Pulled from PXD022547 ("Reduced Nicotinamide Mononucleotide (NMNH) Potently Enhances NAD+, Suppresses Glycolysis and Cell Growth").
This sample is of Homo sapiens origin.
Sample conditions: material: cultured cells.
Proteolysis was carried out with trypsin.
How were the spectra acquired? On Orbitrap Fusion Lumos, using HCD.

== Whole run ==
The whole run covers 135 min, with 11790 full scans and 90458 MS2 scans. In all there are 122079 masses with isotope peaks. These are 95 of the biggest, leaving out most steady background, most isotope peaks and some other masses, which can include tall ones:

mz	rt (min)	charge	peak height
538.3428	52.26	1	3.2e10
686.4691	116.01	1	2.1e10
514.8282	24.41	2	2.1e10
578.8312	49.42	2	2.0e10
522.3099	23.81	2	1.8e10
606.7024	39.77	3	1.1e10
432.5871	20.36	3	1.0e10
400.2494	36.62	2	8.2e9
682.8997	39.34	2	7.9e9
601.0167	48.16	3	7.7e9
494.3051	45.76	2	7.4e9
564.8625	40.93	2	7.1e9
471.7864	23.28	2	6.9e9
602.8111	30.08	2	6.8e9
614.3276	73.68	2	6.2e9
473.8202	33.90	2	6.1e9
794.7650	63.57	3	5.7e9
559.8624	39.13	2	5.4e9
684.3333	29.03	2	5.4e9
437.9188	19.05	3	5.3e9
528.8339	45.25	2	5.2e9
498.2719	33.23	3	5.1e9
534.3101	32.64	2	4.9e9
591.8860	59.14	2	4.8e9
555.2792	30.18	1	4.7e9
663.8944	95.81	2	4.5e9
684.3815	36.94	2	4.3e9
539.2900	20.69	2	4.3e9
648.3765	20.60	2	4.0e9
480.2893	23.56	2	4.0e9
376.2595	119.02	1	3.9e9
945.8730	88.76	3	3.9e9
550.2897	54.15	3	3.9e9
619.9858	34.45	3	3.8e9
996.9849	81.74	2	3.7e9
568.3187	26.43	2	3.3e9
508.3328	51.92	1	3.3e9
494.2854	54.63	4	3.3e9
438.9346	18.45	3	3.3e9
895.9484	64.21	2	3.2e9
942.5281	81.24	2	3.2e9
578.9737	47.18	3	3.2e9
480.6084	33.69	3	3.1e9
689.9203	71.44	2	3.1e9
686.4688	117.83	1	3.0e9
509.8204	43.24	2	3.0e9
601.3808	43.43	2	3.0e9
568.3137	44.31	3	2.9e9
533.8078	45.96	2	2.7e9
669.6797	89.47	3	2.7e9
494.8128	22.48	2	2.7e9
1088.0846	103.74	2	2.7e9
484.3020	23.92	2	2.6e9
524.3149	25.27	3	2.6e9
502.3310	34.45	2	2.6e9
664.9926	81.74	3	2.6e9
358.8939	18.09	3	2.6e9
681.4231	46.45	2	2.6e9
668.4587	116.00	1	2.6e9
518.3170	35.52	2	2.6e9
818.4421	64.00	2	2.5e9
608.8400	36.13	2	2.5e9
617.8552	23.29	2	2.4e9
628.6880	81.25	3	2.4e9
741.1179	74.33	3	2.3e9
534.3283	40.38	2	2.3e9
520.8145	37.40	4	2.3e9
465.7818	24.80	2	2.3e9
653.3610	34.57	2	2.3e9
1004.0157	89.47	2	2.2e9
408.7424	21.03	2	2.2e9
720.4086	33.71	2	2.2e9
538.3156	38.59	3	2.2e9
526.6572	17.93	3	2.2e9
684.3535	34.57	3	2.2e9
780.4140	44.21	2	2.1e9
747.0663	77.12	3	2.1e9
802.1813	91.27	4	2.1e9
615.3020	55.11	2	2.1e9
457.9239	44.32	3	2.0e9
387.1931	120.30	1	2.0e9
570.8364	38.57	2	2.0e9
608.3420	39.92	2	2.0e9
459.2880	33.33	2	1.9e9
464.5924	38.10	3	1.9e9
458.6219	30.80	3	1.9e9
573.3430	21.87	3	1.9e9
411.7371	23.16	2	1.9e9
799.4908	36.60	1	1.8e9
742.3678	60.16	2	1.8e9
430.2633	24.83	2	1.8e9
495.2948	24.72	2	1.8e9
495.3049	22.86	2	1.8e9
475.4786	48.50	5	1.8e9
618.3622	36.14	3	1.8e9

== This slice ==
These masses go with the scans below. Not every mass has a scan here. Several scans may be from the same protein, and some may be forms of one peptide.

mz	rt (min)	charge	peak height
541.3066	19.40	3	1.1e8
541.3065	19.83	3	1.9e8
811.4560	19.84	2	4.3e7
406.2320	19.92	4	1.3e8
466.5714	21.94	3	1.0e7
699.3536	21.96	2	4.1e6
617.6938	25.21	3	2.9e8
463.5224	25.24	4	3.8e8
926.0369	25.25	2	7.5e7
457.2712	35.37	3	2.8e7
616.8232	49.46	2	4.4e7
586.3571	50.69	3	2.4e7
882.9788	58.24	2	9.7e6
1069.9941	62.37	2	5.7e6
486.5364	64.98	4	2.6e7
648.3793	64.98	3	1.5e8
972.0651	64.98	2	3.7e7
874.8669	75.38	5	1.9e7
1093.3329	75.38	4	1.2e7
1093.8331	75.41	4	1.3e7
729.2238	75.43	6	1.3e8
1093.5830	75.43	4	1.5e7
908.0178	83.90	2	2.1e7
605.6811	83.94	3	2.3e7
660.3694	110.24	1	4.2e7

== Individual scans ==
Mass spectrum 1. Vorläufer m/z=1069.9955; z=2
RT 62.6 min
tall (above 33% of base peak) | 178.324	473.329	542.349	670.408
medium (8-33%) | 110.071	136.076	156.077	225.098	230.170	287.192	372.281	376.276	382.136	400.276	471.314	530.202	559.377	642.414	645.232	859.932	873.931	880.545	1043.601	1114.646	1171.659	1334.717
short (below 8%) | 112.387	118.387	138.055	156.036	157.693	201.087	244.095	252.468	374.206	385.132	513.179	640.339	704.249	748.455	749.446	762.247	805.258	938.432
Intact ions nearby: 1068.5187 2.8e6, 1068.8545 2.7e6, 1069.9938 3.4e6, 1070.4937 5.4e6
Rank 1: [TMT6plex]-GIAAQPLYAGYC[Carbamidomethyl]N[Deamidated]HENM
Confidence in the match: confident
Alternative assignments: none found
From: Beta-hexosaminidase subunit beta (HEXB, P07686)
Fragment annotation: 110.071: immonium H | 136.076: immonium Y | 230.170: cleaved tag | 287.192: b_1 | 372.281: a_2 | 374.206: int(PLY) | 382.136: int(N[Deamidated]HE) | 400.276: b_2 | 471.314: b_3 | 513.179: y_8^2 | 530.202: y_4 | 542.349: b_4 | 642.414: a_5 | 645.232: y_5 | 670.408: b_5 | 749.446: b_6-H2O | 805.258: y_6 | 873.931: b_14^2 | 880.545: b_7 | 938.432: b_15^2 | 1043.601: b_8 | 1114.646: b_9 | 1171.659: b_10 | 1334.717: b_11

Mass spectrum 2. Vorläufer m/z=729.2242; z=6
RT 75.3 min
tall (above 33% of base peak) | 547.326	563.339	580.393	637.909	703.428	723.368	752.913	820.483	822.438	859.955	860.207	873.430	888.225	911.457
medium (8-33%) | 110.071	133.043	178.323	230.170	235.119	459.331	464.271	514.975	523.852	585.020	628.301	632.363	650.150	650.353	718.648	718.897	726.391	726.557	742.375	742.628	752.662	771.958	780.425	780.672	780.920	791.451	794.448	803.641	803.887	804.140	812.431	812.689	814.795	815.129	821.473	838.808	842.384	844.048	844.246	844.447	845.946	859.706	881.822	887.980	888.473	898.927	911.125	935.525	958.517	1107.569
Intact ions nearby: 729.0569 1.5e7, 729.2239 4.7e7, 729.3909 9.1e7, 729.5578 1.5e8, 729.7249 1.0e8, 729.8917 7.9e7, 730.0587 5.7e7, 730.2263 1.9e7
Rank 1: [TMT6plex]-FSVC[Carbamidomethyl]VLGDQQHC[Carbamidomethyl]DEAK[TMT6plex]AVDIPHMDIEALK[TMT6plex]K[TMT6plex]
Confidence in the match: fairly confident
Alternative assignments: none found
From: Large ribosomal subunit protein uL1 (RPL10A, P62906)
Fragment annotation: 110.071: immonium H | 133.043: immonium C(cam) | 230.170: cleaved tag | 235.119: int(PH) | 459.331: y_4^2 | 464.271: b_2 | 514.975: y_9^3 | 523.852: y_5^2 | 547.326: y_10^3 | 563.339: b_3 | 580.393: y_6^2 | 585.020: y_11^3 | 637.909: y_7^2 | 703.428: y_8^2 | 723.368: b_4 | 726.391: prec-NH3^6 | 726.557: prec-NH3^6 13C | 771.958: y_9^2 | 794.448: a_5 | 820.483: y_10^2 | 822.438: b_5 | 873.430: b_19^3 | 911.125: b_20^3 | 911.457: b_20^3 13C | 935.525: b_6 | 1107.569: b_8

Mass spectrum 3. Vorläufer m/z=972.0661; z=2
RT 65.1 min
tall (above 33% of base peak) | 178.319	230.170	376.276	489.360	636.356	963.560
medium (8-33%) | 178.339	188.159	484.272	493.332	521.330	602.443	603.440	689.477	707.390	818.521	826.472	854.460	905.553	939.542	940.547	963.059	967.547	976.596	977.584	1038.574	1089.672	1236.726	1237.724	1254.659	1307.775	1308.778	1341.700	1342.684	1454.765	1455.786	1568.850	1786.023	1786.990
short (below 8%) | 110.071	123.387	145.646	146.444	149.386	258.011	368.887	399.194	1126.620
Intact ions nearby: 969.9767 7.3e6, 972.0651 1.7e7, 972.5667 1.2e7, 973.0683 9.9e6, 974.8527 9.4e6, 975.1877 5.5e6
Rank 1: K[TMT6plex]YDAFLASESLIK[TMT6plex]
Confidence in the match: fairly confident
Alternative assignments: [TMT6plex]-KYDAFLASESLIK[TMT6plex] - doubtful
From: Large ribosomal subunit protein uL1 (RPL10A, P62906)
Fragment annotation (best match): 230.170: cleaved tag | 376.276: y_1 | 484.272: b_6^2 | 489.360: y_2 | 493.332: a_2 | 521.330: b_2 | 602.443: y_3 | 636.356: b_3 | 689.477: y_4 | 707.390: b_4 | 818.521: y_5 | 854.460: b_5 | 905.553: y_6 | 963.059: prec-H2O^2 | 963.560: prec-NH3^2 | 967.547: b_6 | 976.596: y_7 | 1038.574: b_7 | 1089.672: y_8 | 1236.726: y_9 | 1237.724: y_9 13C | 1254.659: b_9 | 1307.775: y_10 | 1308.778: y_10 13C | 1341.700: b_10 | 1454.765: b_11 | 1568.850: y_12-NH3

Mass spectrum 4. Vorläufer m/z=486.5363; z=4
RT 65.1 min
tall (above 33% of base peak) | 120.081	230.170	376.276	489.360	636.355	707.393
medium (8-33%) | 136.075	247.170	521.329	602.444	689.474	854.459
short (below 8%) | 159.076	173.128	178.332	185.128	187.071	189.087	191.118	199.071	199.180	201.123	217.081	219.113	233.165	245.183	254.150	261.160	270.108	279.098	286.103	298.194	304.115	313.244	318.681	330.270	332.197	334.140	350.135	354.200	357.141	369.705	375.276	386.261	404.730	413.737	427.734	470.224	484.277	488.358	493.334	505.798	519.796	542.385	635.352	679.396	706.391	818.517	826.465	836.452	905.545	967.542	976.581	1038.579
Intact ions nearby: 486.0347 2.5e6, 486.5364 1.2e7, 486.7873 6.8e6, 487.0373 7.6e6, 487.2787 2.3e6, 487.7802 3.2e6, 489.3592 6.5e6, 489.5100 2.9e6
Same neutral mass as scan 3, at another charge and at about the same time. The peaks in common include scan 3's b_7, y_1, y_2, y_3, y_4, y_5, y_6 and y_7.
Rank 1: K[TMT6plex]YDAFLASESLIK[TMT6plex]
Confidence in the match: confident
Alternative assignments: none found
From: Large ribosomal subunit protein uL1 (RPL10A, P62906)
Fragment annotation: 120.081: immonium F | 136.075: immonium Y | 159.076: int(AS) | 173.128: int(SL-CO) | 185.128: int(LA) | 187.071: int(DA) | 189.087: int(SE-CO) | 191.118: int(AF-CO) | 199.071: int(SE-H2O) | 201.123: int(SL) | 217.081: int(SE) | 219.113: int(AF) | 230.170: cleaved tag | 233.165: int(FL-CO) | 245.183: y_2^2 | 261.160: int(FL) | 279.098: int(YD) | 286.103: int(SES-H2O) | 304.115: int(SES) | 318.681: b_3^2 | 330.270: a_1 | 332.197: int(AFL) | 334.140: int(DAF) | 350.135: int(YDA) | 354.200: b_4^2 | 376.276: y_1 | 427.734: b_5^2 | 484.277: b_6^2 | 489.360: y_2 | 493.334: a_2 | 519.796: b_7^2 | 521.329: b_2 | 602.444: y_3 | 636.355: b_3 | 679.396: a_4 | 689.474: y_4 | 707.393: b_4 | 818.517: y_5 | 826.465: a_5 | 836.452: b_5-H2O | 854.459: b_5 | 905.545: y_6 | 967.542: b_6 | 976.581: y_7 | 1038.579: b_7

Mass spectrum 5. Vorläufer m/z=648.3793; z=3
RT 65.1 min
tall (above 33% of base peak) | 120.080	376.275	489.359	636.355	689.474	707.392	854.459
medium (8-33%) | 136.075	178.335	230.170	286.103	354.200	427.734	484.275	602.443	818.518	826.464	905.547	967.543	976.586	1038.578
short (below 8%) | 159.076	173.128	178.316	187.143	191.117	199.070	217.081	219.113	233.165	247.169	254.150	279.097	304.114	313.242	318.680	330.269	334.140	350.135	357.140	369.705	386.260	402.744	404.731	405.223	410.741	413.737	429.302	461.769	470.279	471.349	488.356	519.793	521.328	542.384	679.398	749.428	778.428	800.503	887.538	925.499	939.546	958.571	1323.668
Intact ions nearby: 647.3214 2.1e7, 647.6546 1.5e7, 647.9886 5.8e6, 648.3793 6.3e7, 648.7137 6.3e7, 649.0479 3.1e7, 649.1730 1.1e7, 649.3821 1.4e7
Same neutral mass as scan 4, at another charge and at about the same time. The peaks in common include scan 4's b_7^2, y_1, y_2, y_3, y_4, y_5, y_6 and y_7.
Rank 1: K[TMT6plex]YDAFLASESLIK[TMT6plex]
Confidence in the match: fairly confident
Alternative assignments: [TMT6plex]-KYDAFLASESLIK[TMT6plex] - doubtful
From: Large ribosomal subunit protein uL1 (RPL10A, P62906)
Fragment annotation (best match): 120.080: immonium F | 136.075: immonium Y | 159.076: int(AS) | 191.117: int(AF-CO) | 199.070: int(SE-H2O) | 217.081: int(SE) | 219.113: int(AF) | 230.170: cleaved tag | 279.097: int(YD) | 286.103: int(SES-H2O) | 304.114: int(SES) | 318.680: b_3^2 | 330.269: a_1 | 334.140: int(DAF) | 350.135: int(YDA) | 354.200: b_4^2 | 376.275: y_1 | 427.734: b_5^2 | 471.349: y_2-H2O | 484.275: b_6^2 | 489.359: y_2 | 519.793: b_7^2 | 521.328: b_2 | 602.443: y_3 | 636.355: b_3 | 679.398: a_4 | 689.474: y_4 | 707.392: b_4 | 800.503: y_5-H2O | 818.518: y_5 | 826.464: a_5 | 854.459: b_5 | 887.538: y_6-H2O | 905.547: y_6 | 939.546: a_6 | 958.571: y_7-H2O | 967.543: b_6 | 976.586: y_7 | 1038.578: b_7 | 1323.668: b_10-H2O

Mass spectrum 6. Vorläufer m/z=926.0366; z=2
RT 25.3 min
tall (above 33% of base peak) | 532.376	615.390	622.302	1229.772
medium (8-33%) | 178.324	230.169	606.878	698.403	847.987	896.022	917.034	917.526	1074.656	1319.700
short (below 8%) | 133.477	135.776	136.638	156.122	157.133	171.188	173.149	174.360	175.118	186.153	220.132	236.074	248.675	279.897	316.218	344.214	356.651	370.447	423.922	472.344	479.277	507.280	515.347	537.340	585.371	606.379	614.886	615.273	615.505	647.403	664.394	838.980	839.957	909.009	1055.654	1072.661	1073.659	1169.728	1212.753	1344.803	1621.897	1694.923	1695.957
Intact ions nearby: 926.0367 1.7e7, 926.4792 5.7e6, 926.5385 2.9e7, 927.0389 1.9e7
Rank 1: [TMT6plex]-NYDPQK[TMT6plex]DK[TMT6plex]R
Confidence in the match: confident
Alternative assignments: none found
From: Large ribosomal subunit protein uL1 (RPL10A, P62906)
Fragment annotation: 175.118: y_1 | 230.169: cleaved tag | 316.218: a_1 | 344.214: b_1 | 479.277: a_2 | 507.280: b_2 | 515.347: y_2-NH3 | 532.376: y_2 | 606.379: y_6-H2O^2 | 606.878: y_6-NH3^2 | 615.390: y_6^2 | 622.302: b_3 | 647.403: y_3 | 664.394: y_7-NH3^2 | 698.403: int(DPQK[TMT6plex]) | 838.980: b_8^2 | 917.034: prec-H2O^2 | 917.526: prec-NH3^2 | 1055.654: int(PQK[TMT6plex]DK[TMT6plex]) | 1212.753: y_6-NH3 | 1229.772: y_6 | 1319.700: b_7 | 1344.803: y_7

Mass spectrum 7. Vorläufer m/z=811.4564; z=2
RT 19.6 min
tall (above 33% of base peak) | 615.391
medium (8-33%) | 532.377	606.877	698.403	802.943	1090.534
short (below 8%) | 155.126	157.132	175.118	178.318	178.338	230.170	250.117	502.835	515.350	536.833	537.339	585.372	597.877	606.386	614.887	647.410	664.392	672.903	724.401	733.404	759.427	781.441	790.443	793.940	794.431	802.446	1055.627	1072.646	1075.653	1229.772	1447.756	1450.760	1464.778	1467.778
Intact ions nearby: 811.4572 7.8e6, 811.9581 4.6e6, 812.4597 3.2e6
Against scan 6, this peptide measures about 229.16 Da lighter. Recurring here: scan 6's y_1, y_2, y_3, y_6 and y_6^2. Moved by the same mass, divided by the ion's charge: that scan's b_7 to 1090.534, b_8^2 to 724.401.
Rank 1: NYDPQK[TMT6plex]DK[TMT6plex]R
Confidence in the match: confident
Alternative assignments: none found
From: Large ribosomal subunit protein uL1 (RPL10A, P62906)
Fragment annotation: 175.118: y_1 | 230.170: cleaved tag | 250.117: a_2 | 502.835: y_4^2 | 515.350: y_2-NH3 | 532.377: y_2 | 606.386: y_6-H2O^2 | 606.877: y_6-NH3^2 | 615.391: y_6^2 | 647.410: y_3 | 664.392: y_7-NH3^2 | 672.903: y_7^2 | 698.403: int(DPQK[TMT6plex]) | 724.401: b_8^2 | 802.446: prec-H2O^2 | 802.943: prec-NH3^2 | 1090.534: b_7 | 1229.772: y_6

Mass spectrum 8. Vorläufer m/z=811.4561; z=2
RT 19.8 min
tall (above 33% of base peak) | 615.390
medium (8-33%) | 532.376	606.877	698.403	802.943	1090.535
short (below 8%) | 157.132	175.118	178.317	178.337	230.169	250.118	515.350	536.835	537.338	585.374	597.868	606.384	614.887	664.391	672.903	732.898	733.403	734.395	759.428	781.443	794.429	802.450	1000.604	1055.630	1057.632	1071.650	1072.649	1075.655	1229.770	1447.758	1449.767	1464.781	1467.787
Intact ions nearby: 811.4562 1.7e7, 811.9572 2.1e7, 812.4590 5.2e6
Same precursor as scan 7 and at about the same time. Recurring here: that scan's b_7, y_1, y_2, y_6, y_6^2 and y_7^2.
Rank 1: NYDPQK[TMT6plex]DK[TMT6plex]R
Confidence in the match: fairly confident
Alternative assignments: none found
From: Large ribosomal subunit protein uL1 (RPL10A, P62906)
Fragment annotation: 175.118: y_1 | 230.169: cleaved tag | 250.118: a_2 | 515.350: y_2-NH3 | 532.376: y_2 | 606.384: y_6-H2O^2 | 606.877: y_6-NH3^2 | 615.390: y_6^2 | 664.391: y_7-NH3^2 | 672.903: y_7^2 | 698.403: int(DPQK[TMT6plex]) | 802.450: prec-H2O^2 | 802.943: prec-NH3^2 | 1090.535: b_7 | 1229.770: y_6

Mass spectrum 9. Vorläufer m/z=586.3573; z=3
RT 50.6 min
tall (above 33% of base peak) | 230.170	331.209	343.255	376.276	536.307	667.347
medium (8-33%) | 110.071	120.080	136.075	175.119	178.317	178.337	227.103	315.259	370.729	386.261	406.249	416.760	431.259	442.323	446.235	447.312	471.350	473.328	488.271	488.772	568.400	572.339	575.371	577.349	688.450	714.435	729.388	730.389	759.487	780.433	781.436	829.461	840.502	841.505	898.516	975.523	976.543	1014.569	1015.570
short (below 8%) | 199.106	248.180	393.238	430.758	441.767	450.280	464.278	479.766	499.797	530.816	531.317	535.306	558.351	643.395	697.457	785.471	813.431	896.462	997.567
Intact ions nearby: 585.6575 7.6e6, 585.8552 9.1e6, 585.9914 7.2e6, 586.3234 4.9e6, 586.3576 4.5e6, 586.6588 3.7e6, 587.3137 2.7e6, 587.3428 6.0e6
Rank 1: VDK[TMT6plex]AAAAAAALQAK[TMT6plex]
Confidence in the match: fairly confident
Alternative assignments: none found
From: Large ribosomal subunit protein uL4 (RPL4, P36578)
Fragment annotation: 230.170: cleaved tag | 376.276: y_1 | 393.238: b_6^2 | 447.312: y_2 | 464.278: b_8^2 | 499.797: b_9^2 | 535.306: b_10^2 | 558.351: y_3-NH3 | 575.371: y_3 | 643.395: b_4 | 688.450: y_4 | 714.435: b_5 | 759.487: y_5 | 785.471: b_6

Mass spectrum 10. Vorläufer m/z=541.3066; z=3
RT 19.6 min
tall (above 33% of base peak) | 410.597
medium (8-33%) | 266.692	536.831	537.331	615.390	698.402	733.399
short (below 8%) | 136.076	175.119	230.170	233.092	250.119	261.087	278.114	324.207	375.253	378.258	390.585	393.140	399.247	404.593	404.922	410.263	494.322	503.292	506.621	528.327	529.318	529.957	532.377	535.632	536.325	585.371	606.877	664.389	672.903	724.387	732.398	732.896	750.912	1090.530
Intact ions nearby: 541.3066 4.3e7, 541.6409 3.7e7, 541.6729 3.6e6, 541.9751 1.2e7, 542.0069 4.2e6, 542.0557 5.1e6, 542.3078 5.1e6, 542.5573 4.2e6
The same neutral mass as scan 7, in a different charge state and at about the same time. The peaks in common include scan 7's b_7, y_1, y_2, y_6^2 and y_7^2.
Rank 1: NYDPQK[TMT6plex]DK[TMT6plex]R
Confidence in the match: confident
Alternative assignments: none found
From: Large ribosomal subunit protein uL1 (RPL10A, P62906)
Fragment annotation: 136.076: immonium Y | 175.119: y_1 | 230.170: cleaved tag | 250.119: a_2 | 261.087: b_2-NH3 | 266.692: y_2^2 | 278.114: b_2 | 324.207: y_3^2 | 393.140: b_3 | 410.597: y_6^3 | 494.322: y_4-NH3^2 | 503.292: y_8^3 | 532.377: y_2 | 535.632: prec-NH3^3 | 606.877: y_6-NH3^2 | 615.390: y_6^2 | 664.389: y_7-NH3^2 | 672.903: y_7^2 | 698.402: int(DPQK[TMT6plex]) | 1090.530: b_7

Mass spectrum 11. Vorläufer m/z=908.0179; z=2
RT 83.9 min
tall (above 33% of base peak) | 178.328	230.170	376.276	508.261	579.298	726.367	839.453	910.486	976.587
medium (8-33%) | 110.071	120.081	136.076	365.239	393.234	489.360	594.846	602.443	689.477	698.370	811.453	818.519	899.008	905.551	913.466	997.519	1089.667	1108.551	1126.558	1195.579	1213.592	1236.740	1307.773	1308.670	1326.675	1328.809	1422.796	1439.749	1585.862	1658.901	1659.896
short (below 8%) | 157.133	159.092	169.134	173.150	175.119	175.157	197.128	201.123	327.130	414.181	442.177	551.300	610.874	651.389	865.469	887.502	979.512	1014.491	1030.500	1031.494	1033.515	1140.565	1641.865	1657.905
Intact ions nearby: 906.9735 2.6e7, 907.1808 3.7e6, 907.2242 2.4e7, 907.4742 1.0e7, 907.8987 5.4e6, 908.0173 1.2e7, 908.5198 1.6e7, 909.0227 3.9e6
Relative to scan 5, this peptide measures about 128.09 Da lighter. Shared peaks include scan 5's y_1, y_2, y_3, y_4, y_5, y_6 and y_7. Moved by the same mass: scan 5's b_2 to 393.234 (b_1 here), b_3 to 508.261 (b_2 here), b_4 to 579.298 (b_3 here), b_5 to 726.367 (b_4 here), b_6 to 839.453 (b_5 here).
Rank 1: [TMT6plex]-YDAFLASESLIK[TMT6plex]
Confidence in the match: confident
Alternative assignments: none found
From: Large ribosomal subunit protein uL1 (RPL10A, P62906)
Fragment annotation: 120.081: immonium F | 136.076: immonium Y | 201.123: int(SL) | 230.170: cleaved tag | 365.239: a_1 | 376.276: y_1 | 393.234: b_1 | 489.360: y_2 | 508.261: b_2 | 551.300: a_3 | 579.298: b_3 | 602.443: y_3 | 689.477: y_4 | 698.370: a_4 | 726.367: b_4 | 811.453: a_5 | 818.519: y_5 | 839.453: b_5 | 899.008: prec-H2O^2 | 905.551: y_6 | 910.486: b_6 | 976.587: y_7 | 979.512: b_7-H2O | 997.519: b_7 | 1089.667: y_8 | 1108.551: b_8-H2O | 1126.558: b_8 | 1195.579: b_9-H2O | 1213.592: b_9 | 1236.740: y_9 | 1307.773: y_10 | 1308.670: b_10-H2O | 1326.675: b_10 | 1422.796: y_11 | 1439.749: b_11

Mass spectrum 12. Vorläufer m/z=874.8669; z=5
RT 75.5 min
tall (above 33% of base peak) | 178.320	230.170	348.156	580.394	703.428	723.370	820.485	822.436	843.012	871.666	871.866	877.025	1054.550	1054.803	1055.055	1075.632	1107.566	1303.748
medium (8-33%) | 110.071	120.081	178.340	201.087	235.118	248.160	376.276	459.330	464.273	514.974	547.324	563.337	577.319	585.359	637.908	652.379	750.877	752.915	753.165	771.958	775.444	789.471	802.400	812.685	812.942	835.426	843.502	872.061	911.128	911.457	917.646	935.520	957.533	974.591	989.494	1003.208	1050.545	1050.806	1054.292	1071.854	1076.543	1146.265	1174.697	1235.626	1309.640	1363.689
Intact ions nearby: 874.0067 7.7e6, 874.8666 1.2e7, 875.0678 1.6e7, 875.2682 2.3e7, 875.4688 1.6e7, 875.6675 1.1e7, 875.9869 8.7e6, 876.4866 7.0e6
Same neutral mass as scan 2, at another charge and at about the same time. Shared peaks include scan 2's y_4^2, y_6^2, y_7^2, y_8^2, y_9^2, y_9^3, y_10^2 and y_10^3.
Rank 1: [TMT6plex]-FSVC[Carbamidomethyl]VLGDQQHC[Carbamidomethyl]DEAK[TMT6plex]AVDIPHMDIEALK[TMT6plex]K[TMT6plex]
Confidence in the match: confident
Alternative assignments: none found
From: Large ribosomal subunit protein uL1 (RPL10A, P62906)
Fragment annotation: 110.071: immonium H | 120.081: immonium F | 201.087: int(EA) | 230.170: cleaved tag | 235.118: int(PH) | 376.276: y_1 | 459.330: y_4^2 | 464.273: b_2 | 514.974: y_9^3 | 547.324: y_10^3 | 563.337: b_3 | 580.394: y_6^2 | 637.908: y_7^2 | 703.428: y_8^2 | 723.370: b_4 | 750.877: b_11^2 | 771.958: y_9^2 | 820.485: y_10^2 | 822.436: b_5 | 877.025: y_11^2 | 911.128: b_20^3 | 911.457: b_20^3 13C | 917.646: y_4 | 935.520: b_6 | 957.533: y_19^3 | 1003.208: y_20^3 | 1107.566: b_8 | 1235.626: b_9 | 1309.640: b_19^2 | 1363.689: b_10

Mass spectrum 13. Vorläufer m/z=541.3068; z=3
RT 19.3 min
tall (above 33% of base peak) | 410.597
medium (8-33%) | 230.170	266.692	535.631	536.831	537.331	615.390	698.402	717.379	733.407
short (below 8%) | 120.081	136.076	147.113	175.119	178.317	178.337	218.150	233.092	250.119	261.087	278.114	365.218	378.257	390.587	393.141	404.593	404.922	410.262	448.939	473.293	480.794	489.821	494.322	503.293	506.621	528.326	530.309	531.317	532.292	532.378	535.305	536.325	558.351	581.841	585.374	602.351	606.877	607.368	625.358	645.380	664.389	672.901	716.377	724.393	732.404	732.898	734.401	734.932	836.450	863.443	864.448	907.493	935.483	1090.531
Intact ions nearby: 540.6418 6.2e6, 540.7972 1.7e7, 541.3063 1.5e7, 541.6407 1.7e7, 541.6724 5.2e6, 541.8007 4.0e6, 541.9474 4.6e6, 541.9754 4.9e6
The same neutral mass as scan 7, at another charge and at about the same time. Shared peaks include that scan's b_7, b_8^2, y_1, y_2, y_6^2 and y_7^2.
Rank 1: NYDPQK[TMT6plex]DK[TMT6plex]R
Confidence in the match: fairly confident
Alternative assignments: none found
From: Large ribosomal subunit protein uL1 (RPL10A, P62906)
Fragment annotation: 136.076: immonium Y | 175.119: y_1 | 230.170: cleaved tag | 250.119: a_2 | 261.087: b_2-NH3 | 266.692: y_2^2 | 278.114: b_2 | 393.141: b_3 | 410.597: y_6^3 | 448.939: y_7^3 | 494.322: y_4-NH3^2 | 503.293: y_8^3 | 532.378: y_2 | 535.305: prec-H2O^3 | 535.631: prec-NH3^3 | 558.351: y_5-NH3^2 | 606.877: y_6-NH3^2 | 615.390: y_6^2 | 664.389: y_7-NH3^2 | 672.901: y_7^2 | 698.402: int(DPQK[TMT6plex]) | 724.393: b_8^2 | 1090.531: b_7

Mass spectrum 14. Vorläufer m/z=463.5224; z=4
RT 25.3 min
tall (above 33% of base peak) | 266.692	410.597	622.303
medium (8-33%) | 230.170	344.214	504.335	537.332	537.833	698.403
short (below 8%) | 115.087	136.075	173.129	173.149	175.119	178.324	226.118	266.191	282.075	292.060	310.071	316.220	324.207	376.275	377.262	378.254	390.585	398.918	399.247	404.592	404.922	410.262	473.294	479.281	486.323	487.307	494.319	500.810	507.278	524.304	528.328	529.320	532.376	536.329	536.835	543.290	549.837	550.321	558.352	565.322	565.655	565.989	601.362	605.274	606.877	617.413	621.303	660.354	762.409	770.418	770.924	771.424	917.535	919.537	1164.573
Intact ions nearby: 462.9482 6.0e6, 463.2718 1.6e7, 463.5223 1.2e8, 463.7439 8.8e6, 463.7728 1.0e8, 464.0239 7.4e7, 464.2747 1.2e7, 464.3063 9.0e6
Same neutral mass as scan 6, at another charge and at about the same time. Shared peaks include scan 6's b_1, b_2, b_3, y_1 and y_2.
Rank 1: [TMT6plex]-NYDPQK[TMT6plex]DK[TMT6plex]R
Confidence in the match: confident
Alternative assignments: none found
From: Large ribosomal subunit protein uL1 (RPL10A, P62906)
Fragment annotation: 136.075: immonium Y | 175.119: y_1 | 226.118: int(PQ) | 230.170: cleaved tag | 266.692: y_2^2 | 316.220: a_1 | 324.207: y_3^2 | 344.214: b_1 | 410.597: y_6^3 | 473.294: int(K[TMT6plex]D) | 479.281: a_2 | 486.323: int(QK[TMT6plex]) | 494.319: y_4-NH3^2 | 507.278: b_2 | 532.376: y_2 | 558.352: y_5-NH3^2 | 605.274: b_3-NH3 | 606.877: y_6-NH3^2 | 622.303: b_3 | 660.354: b_7^2 | 698.403: int(DPQK[TMT6plex])

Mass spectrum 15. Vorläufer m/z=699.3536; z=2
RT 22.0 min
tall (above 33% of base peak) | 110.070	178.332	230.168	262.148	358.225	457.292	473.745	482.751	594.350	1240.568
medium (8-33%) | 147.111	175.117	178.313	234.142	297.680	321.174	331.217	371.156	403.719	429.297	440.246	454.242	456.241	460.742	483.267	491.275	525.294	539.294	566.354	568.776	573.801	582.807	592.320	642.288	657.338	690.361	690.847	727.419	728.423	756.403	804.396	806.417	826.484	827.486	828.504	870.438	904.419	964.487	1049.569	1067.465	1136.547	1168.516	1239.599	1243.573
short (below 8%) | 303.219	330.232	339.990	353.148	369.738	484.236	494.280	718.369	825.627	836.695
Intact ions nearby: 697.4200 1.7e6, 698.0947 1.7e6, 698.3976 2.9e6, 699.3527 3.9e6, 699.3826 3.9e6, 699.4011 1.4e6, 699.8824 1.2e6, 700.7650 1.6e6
Rank 1: [TMT6plex]-TYYVNHESR
Confidence in the match: confident
Alternative assignments: none found
From: E3 ubiquitin-protein ligase NEDD4 (NEDD4, P46934)
Fragment annotation: 110.070: immonium H | 175.117: y_1 | 230.168: cleaved tag | 262.148: y_2 | 303.219: a_1 | 331.217: b_1 | 494.280: b_2 | 568.776: b_7^2 | 642.288: y_5 | 657.338: b_3 | 756.403: b_4 | 904.419: y_7 | 1136.547: b_7

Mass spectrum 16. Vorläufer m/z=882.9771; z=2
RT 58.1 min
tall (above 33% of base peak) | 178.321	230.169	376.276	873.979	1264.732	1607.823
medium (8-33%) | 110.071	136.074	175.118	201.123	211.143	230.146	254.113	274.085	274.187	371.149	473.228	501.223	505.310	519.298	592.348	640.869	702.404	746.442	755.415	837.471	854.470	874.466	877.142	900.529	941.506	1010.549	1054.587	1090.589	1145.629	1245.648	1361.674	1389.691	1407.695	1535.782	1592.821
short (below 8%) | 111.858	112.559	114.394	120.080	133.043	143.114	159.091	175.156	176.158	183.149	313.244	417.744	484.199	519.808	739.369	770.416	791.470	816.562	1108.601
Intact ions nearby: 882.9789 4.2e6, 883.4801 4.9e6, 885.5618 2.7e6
Rank 1: [Acetyl]-AC[Carbamidomethyl]ARPLISVYSEK[TMT6plex]
Confidence in the match: confident
Alternative assignments: none found
From: Large ribosomal subunit protein uL4 (RPL4, P36578)
Fragment annotation: 133.043: immonium C(cam) | 136.074: immonium Y | 183.149: int(PL-CO) | 201.123: int(IS) | 211.143: int(PL) | 230.169: cleaved tag | 274.085: b_2 | 376.276: y_1 | 473.228: a_4 | 484.199: b_4-NH3 | 501.223: b_4 | 505.310: y_2 | 519.298: y_7-NH3^2 | 592.348: y_3 | 702.404: y_10-NH3^2 | 746.442: y_11^2 | 755.415: y_4 | 837.471: y_5-NH3 | 854.470: y_5 | 873.979: prec-H2O^2 | 874.466: prec-NH3^2 | 941.506: y_6 | 1010.549: b_9 | 1054.587: y_7 | 1264.732: y_9 | 1389.691: b_12

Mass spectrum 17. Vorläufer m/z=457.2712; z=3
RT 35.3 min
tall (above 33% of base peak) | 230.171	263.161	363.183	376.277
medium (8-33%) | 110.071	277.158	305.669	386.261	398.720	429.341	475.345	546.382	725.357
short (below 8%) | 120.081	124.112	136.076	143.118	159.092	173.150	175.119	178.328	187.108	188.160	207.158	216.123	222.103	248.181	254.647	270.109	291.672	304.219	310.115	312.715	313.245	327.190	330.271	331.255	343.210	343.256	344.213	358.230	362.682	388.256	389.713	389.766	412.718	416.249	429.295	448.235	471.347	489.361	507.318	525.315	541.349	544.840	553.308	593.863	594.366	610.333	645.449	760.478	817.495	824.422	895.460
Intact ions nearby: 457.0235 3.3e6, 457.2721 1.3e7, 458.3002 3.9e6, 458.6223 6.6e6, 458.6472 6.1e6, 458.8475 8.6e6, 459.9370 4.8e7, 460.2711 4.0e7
Rank 1: [TMT6plex]-WHGDVAVK[TMT6plex]
Confidence in the match: confident
Alternative assignments: none found
From: Serine/threonine-protein kinase A-Raf (ARAF, P10398) (or a close relative)
Fragment annotation: 110.071: immonium H | 159.092: immonium W | 230.171: cleaved tag | 277.158: b_2^2 | 305.669: b_3^2 | 310.115: int(HGD) | 363.183: b_4^2 | 376.277: y_1 | 388.256: a_1 | 412.718: b_5^2 | 416.249: b_1 | 448.235: b_6^2 | 475.345: y_2 | 525.315: a_2 | 546.382: y_3 | 553.308: b_2 | 610.333: b_3 | 645.449: y_4 | 725.357: b_4 | 760.478: y_5 | 817.495: y_6 | 824.422: b_5 | 895.460: b_6

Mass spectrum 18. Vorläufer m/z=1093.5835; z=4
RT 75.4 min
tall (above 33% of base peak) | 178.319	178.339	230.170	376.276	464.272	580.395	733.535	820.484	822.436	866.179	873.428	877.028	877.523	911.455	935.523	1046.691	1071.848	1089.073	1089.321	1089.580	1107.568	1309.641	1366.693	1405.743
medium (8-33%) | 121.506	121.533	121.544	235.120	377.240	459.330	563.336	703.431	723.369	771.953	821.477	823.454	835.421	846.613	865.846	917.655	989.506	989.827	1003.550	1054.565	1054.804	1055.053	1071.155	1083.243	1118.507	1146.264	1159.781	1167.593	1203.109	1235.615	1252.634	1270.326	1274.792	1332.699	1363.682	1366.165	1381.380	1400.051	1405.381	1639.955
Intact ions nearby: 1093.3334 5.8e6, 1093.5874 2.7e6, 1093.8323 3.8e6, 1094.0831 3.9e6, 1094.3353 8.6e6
Rank 1: [TMT6plex]-FSVC[Carbamidomethyl]VLGDQQHC[Carbamidomethyl]DEAK[TMT6plex]AVDIPHMDIEALK[TMT6plex]K[TMT6plex] isolated at M+1
Confidence in the match: confident
Alternative assignments: none found
From: Large ribosomal subunit protein uL1 (RPL10A, P62906)
Fragment annotation: 230.170: cleaved tag | 235.120: int(PH) | 376.276: y_1 | 377.240: b_1 | 459.330: y_4^2 | 464.272: b_2 | 563.336: b_3 | 580.395: y_6^2 | 703.431: y_8^2 | 723.369: b_4 | 733.535: y_2 | 771.953: y_9^2 | 820.484: y_10^2 | 822.436: b_5 | 846.613: y_3 | 865.846: y_17^3 | 866.179: y_17^3 13C | 873.428: b_19^3 | 877.028: y_11^2 | 877.523: y_11^2 13C | 917.655: y_4 | 935.523: b_6 | 1046.691: y_5 | 1089.073: prec-NH3^4 | 1089.321: prec-NH3^4 13C | 1089.580: prec-NH3^4 13C2 | 1107.568: b_8 | 1159.781: y_6 | 1235.615: b_9 | 1274.792: y_7 | 1309.641: b_19^2 | 1363.682: b_10 | 1366.165: b_20^2 | 1639.955: y_10

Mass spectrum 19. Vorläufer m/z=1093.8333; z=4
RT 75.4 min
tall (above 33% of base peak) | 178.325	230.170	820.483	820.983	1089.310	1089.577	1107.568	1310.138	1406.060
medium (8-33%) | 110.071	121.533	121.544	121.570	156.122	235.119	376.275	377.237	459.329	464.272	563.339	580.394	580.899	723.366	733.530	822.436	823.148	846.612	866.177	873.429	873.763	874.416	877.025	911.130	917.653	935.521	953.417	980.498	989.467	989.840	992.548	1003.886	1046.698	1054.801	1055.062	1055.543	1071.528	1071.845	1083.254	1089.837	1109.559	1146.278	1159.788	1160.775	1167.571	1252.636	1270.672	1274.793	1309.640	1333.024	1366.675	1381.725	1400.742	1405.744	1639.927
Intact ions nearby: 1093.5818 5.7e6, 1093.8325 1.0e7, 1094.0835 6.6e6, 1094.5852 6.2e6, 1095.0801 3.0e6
Rank 1: [TMT6plex]-FSVC[Carbamidomethyl]VLGDQQ[Deamidated]HC[Carbamidomethyl]DEAK[TMT6plex]AVDIPHMDIEALK[TMT6plex]K[TMT6plex] isolated at M+1
Confidence in the match: tentative
Alternative assignments: [TMT6plex]-FSVC[Carbamidomethyl]VLGDQ[Deamidated]QHC[Carbamidomethyl]DEAK[TMT6plex]AVDIPHMDIEALK[TMT6plex]K[TMT6plex] isolated at M+1 - doubtful; [TMT6plex]-FSVC[Carbamidomethyl]VLGDQQHC[Carbamidomethyl]DEAK[TMT6plex]AVDIPHMDIEALK[TMT6plex]K[TMT6plex] isolated at M+2 - doubtful
From: Large ribosomal subunit protein uL1 (RPL10A, P62906)
Fragment annotation (best match): 110.071: immonium H | 230.170: cleaved tag | 235.119: int(PH) | 376.275: y_1 | 377.237: b_1 | 459.329: y_4^2 | 464.272: b_2 | 563.339: b_3 | 580.394: y_6^2 | 580.899: y_6^2 13C | 723.366: b_4 | 733.530: y_2 | 820.483: y_10^2 | 820.983: y_10^2 13C | 822.436: b_5 | 846.612: y_3 | 873.763: b_19^3 | 877.025: y_11^2 | 917.653: y_4 | 935.521: b_6 | 953.417: b_14^2 | 992.548: b_7 | 1046.698: y_5 | 1071.528: b_24^3 | 1089.310: prec-NH3^4 | 1089.577: b_8-H2O | 1107.568: b_8 | 1146.278: y_24^3 | 1159.788: y_6 | 1167.571: b_16^2 | 1252.636: b_18^2 | 1274.793: y_7 | 1310.138: b_19^2 | 1366.675: b_20^2

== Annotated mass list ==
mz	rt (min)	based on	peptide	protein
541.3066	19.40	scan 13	NYDPQK[TMT6plex]DK[TMT6plex]R	RPL10A
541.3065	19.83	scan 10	NYDPQK[TMT6plex]DK[TMT6plex]R	RPL10A
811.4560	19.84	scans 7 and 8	NYDPQK[TMT6plex]DK[TMT6plex]R	RPL10A
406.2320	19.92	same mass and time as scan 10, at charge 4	NYDPQK[TMT6plex]DK[TMT6plex]R	RPL10A
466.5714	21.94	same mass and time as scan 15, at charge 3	[TMT6plex]-TYYVNHESR	NEDD4
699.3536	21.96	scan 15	[TMT6plex]-TYYVNHESR	NEDD4
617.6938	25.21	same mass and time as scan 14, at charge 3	[TMT6plex]-NYDPQK[TMT6plex]DK[TMT6plex]R	RPL10A
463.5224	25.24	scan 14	[TMT6plex]-NYDPQK[TMT6plex]DK[TMT6plex]R	RPL10A
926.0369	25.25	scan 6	[TMT6plex]-NYDPQK[TMT6plex]DK[TMT6plex]R	RPL10A
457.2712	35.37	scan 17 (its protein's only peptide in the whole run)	[TMT6plex]-WHGDVAVK[TMT6plex]	ARAF (or a close relative) (rests on one peptide)
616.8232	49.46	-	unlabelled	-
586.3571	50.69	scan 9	VDK[TMT6plex]AAAAAAALQAK[TMT6plex]	RPL4
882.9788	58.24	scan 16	[Acetyl]-AC[Carbamidomethyl]ARPLISVYSEK[TMT6plex]	RPL4
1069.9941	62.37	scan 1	[TMT6plex]-GIAAQPLYAGYC[Carbamidomethyl]N[Deamidated]HENM	HEXB
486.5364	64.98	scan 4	K[TMT6plex]YDAFLASESLIK[TMT6plex]	RPL10A
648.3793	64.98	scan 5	K[TMT6plex]YDAFLASESLIK[TMT6plex] (site uncertain)	RPL10A
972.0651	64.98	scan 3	K[TMT6plex]YDAFLASESLIK[TMT6plex] (site uncertain)	RPL10A
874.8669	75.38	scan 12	[TMT6plex]-FSVC[Carbamidomethyl]VLGDQQHC[Carbamidomethyl]DEAK[TMT6plex]AVDIPHMDIEALK[TMT6plex]K[TMT6plex]	RPL10A
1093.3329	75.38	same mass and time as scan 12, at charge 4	[TMT6plex]-FSVC[Carbamidomethyl]VLGDQQHC[Carbamidomethyl]DEAK[TMT6plex]AVDIPHMDIEALK[TMT6plex]K[TMT6plex]	RPL10A
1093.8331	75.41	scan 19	[TMT6plex]-FSVC[Carbamidomethyl]VLGDQQ[Deamidated]HC[Carbamidomethyl]DEAK[TMT6plex]AVDIPHMDIEALK[TMT6plex]K[TMT6plex] isolated at M+1 (uncertain)	RPL10A
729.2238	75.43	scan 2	[TMT6plex]-FSVC[Carbamidomethyl]VLGDQQHC[Carbamidomethyl]DEAK[TMT6plex]AVDIPHMDIEALK[TMT6plex]K[TMT6plex]	RPL10A
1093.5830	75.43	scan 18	[TMT6plex]-FSVC[Carbamidomethyl]VLGDQQHC[Carbamidomethyl]DEAK[TMT6plex]AVDIPHMDIEALK[TMT6plex]K[TMT6plex] isolated at M+1	RPL10A
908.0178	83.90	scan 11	[TMT6plex]-YDAFLASESLIK[TMT6plex]	RPL10A
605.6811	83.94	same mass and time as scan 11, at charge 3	[TMT6plex]-YDAFLASESLIK[TMT6plex]	RPL10A
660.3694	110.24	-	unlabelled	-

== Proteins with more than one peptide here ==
- Scans 2, 3, 4, 5, 6, 7, 8, 10, 11, 12, 13, 14, 18 and 19: 4 peptides of Large ribosomal subunit protein uL1 (RPL10A, P62906). These scans cover residues 40-48, 63-92 and 106-118 of its 217 residues.
- Scans 9 and 16: 2 peptides of Large ribosomal subunit protein uL4 (RPL4, P36578). These scans cover residues 2-14 and 351-364 of its 427 residues.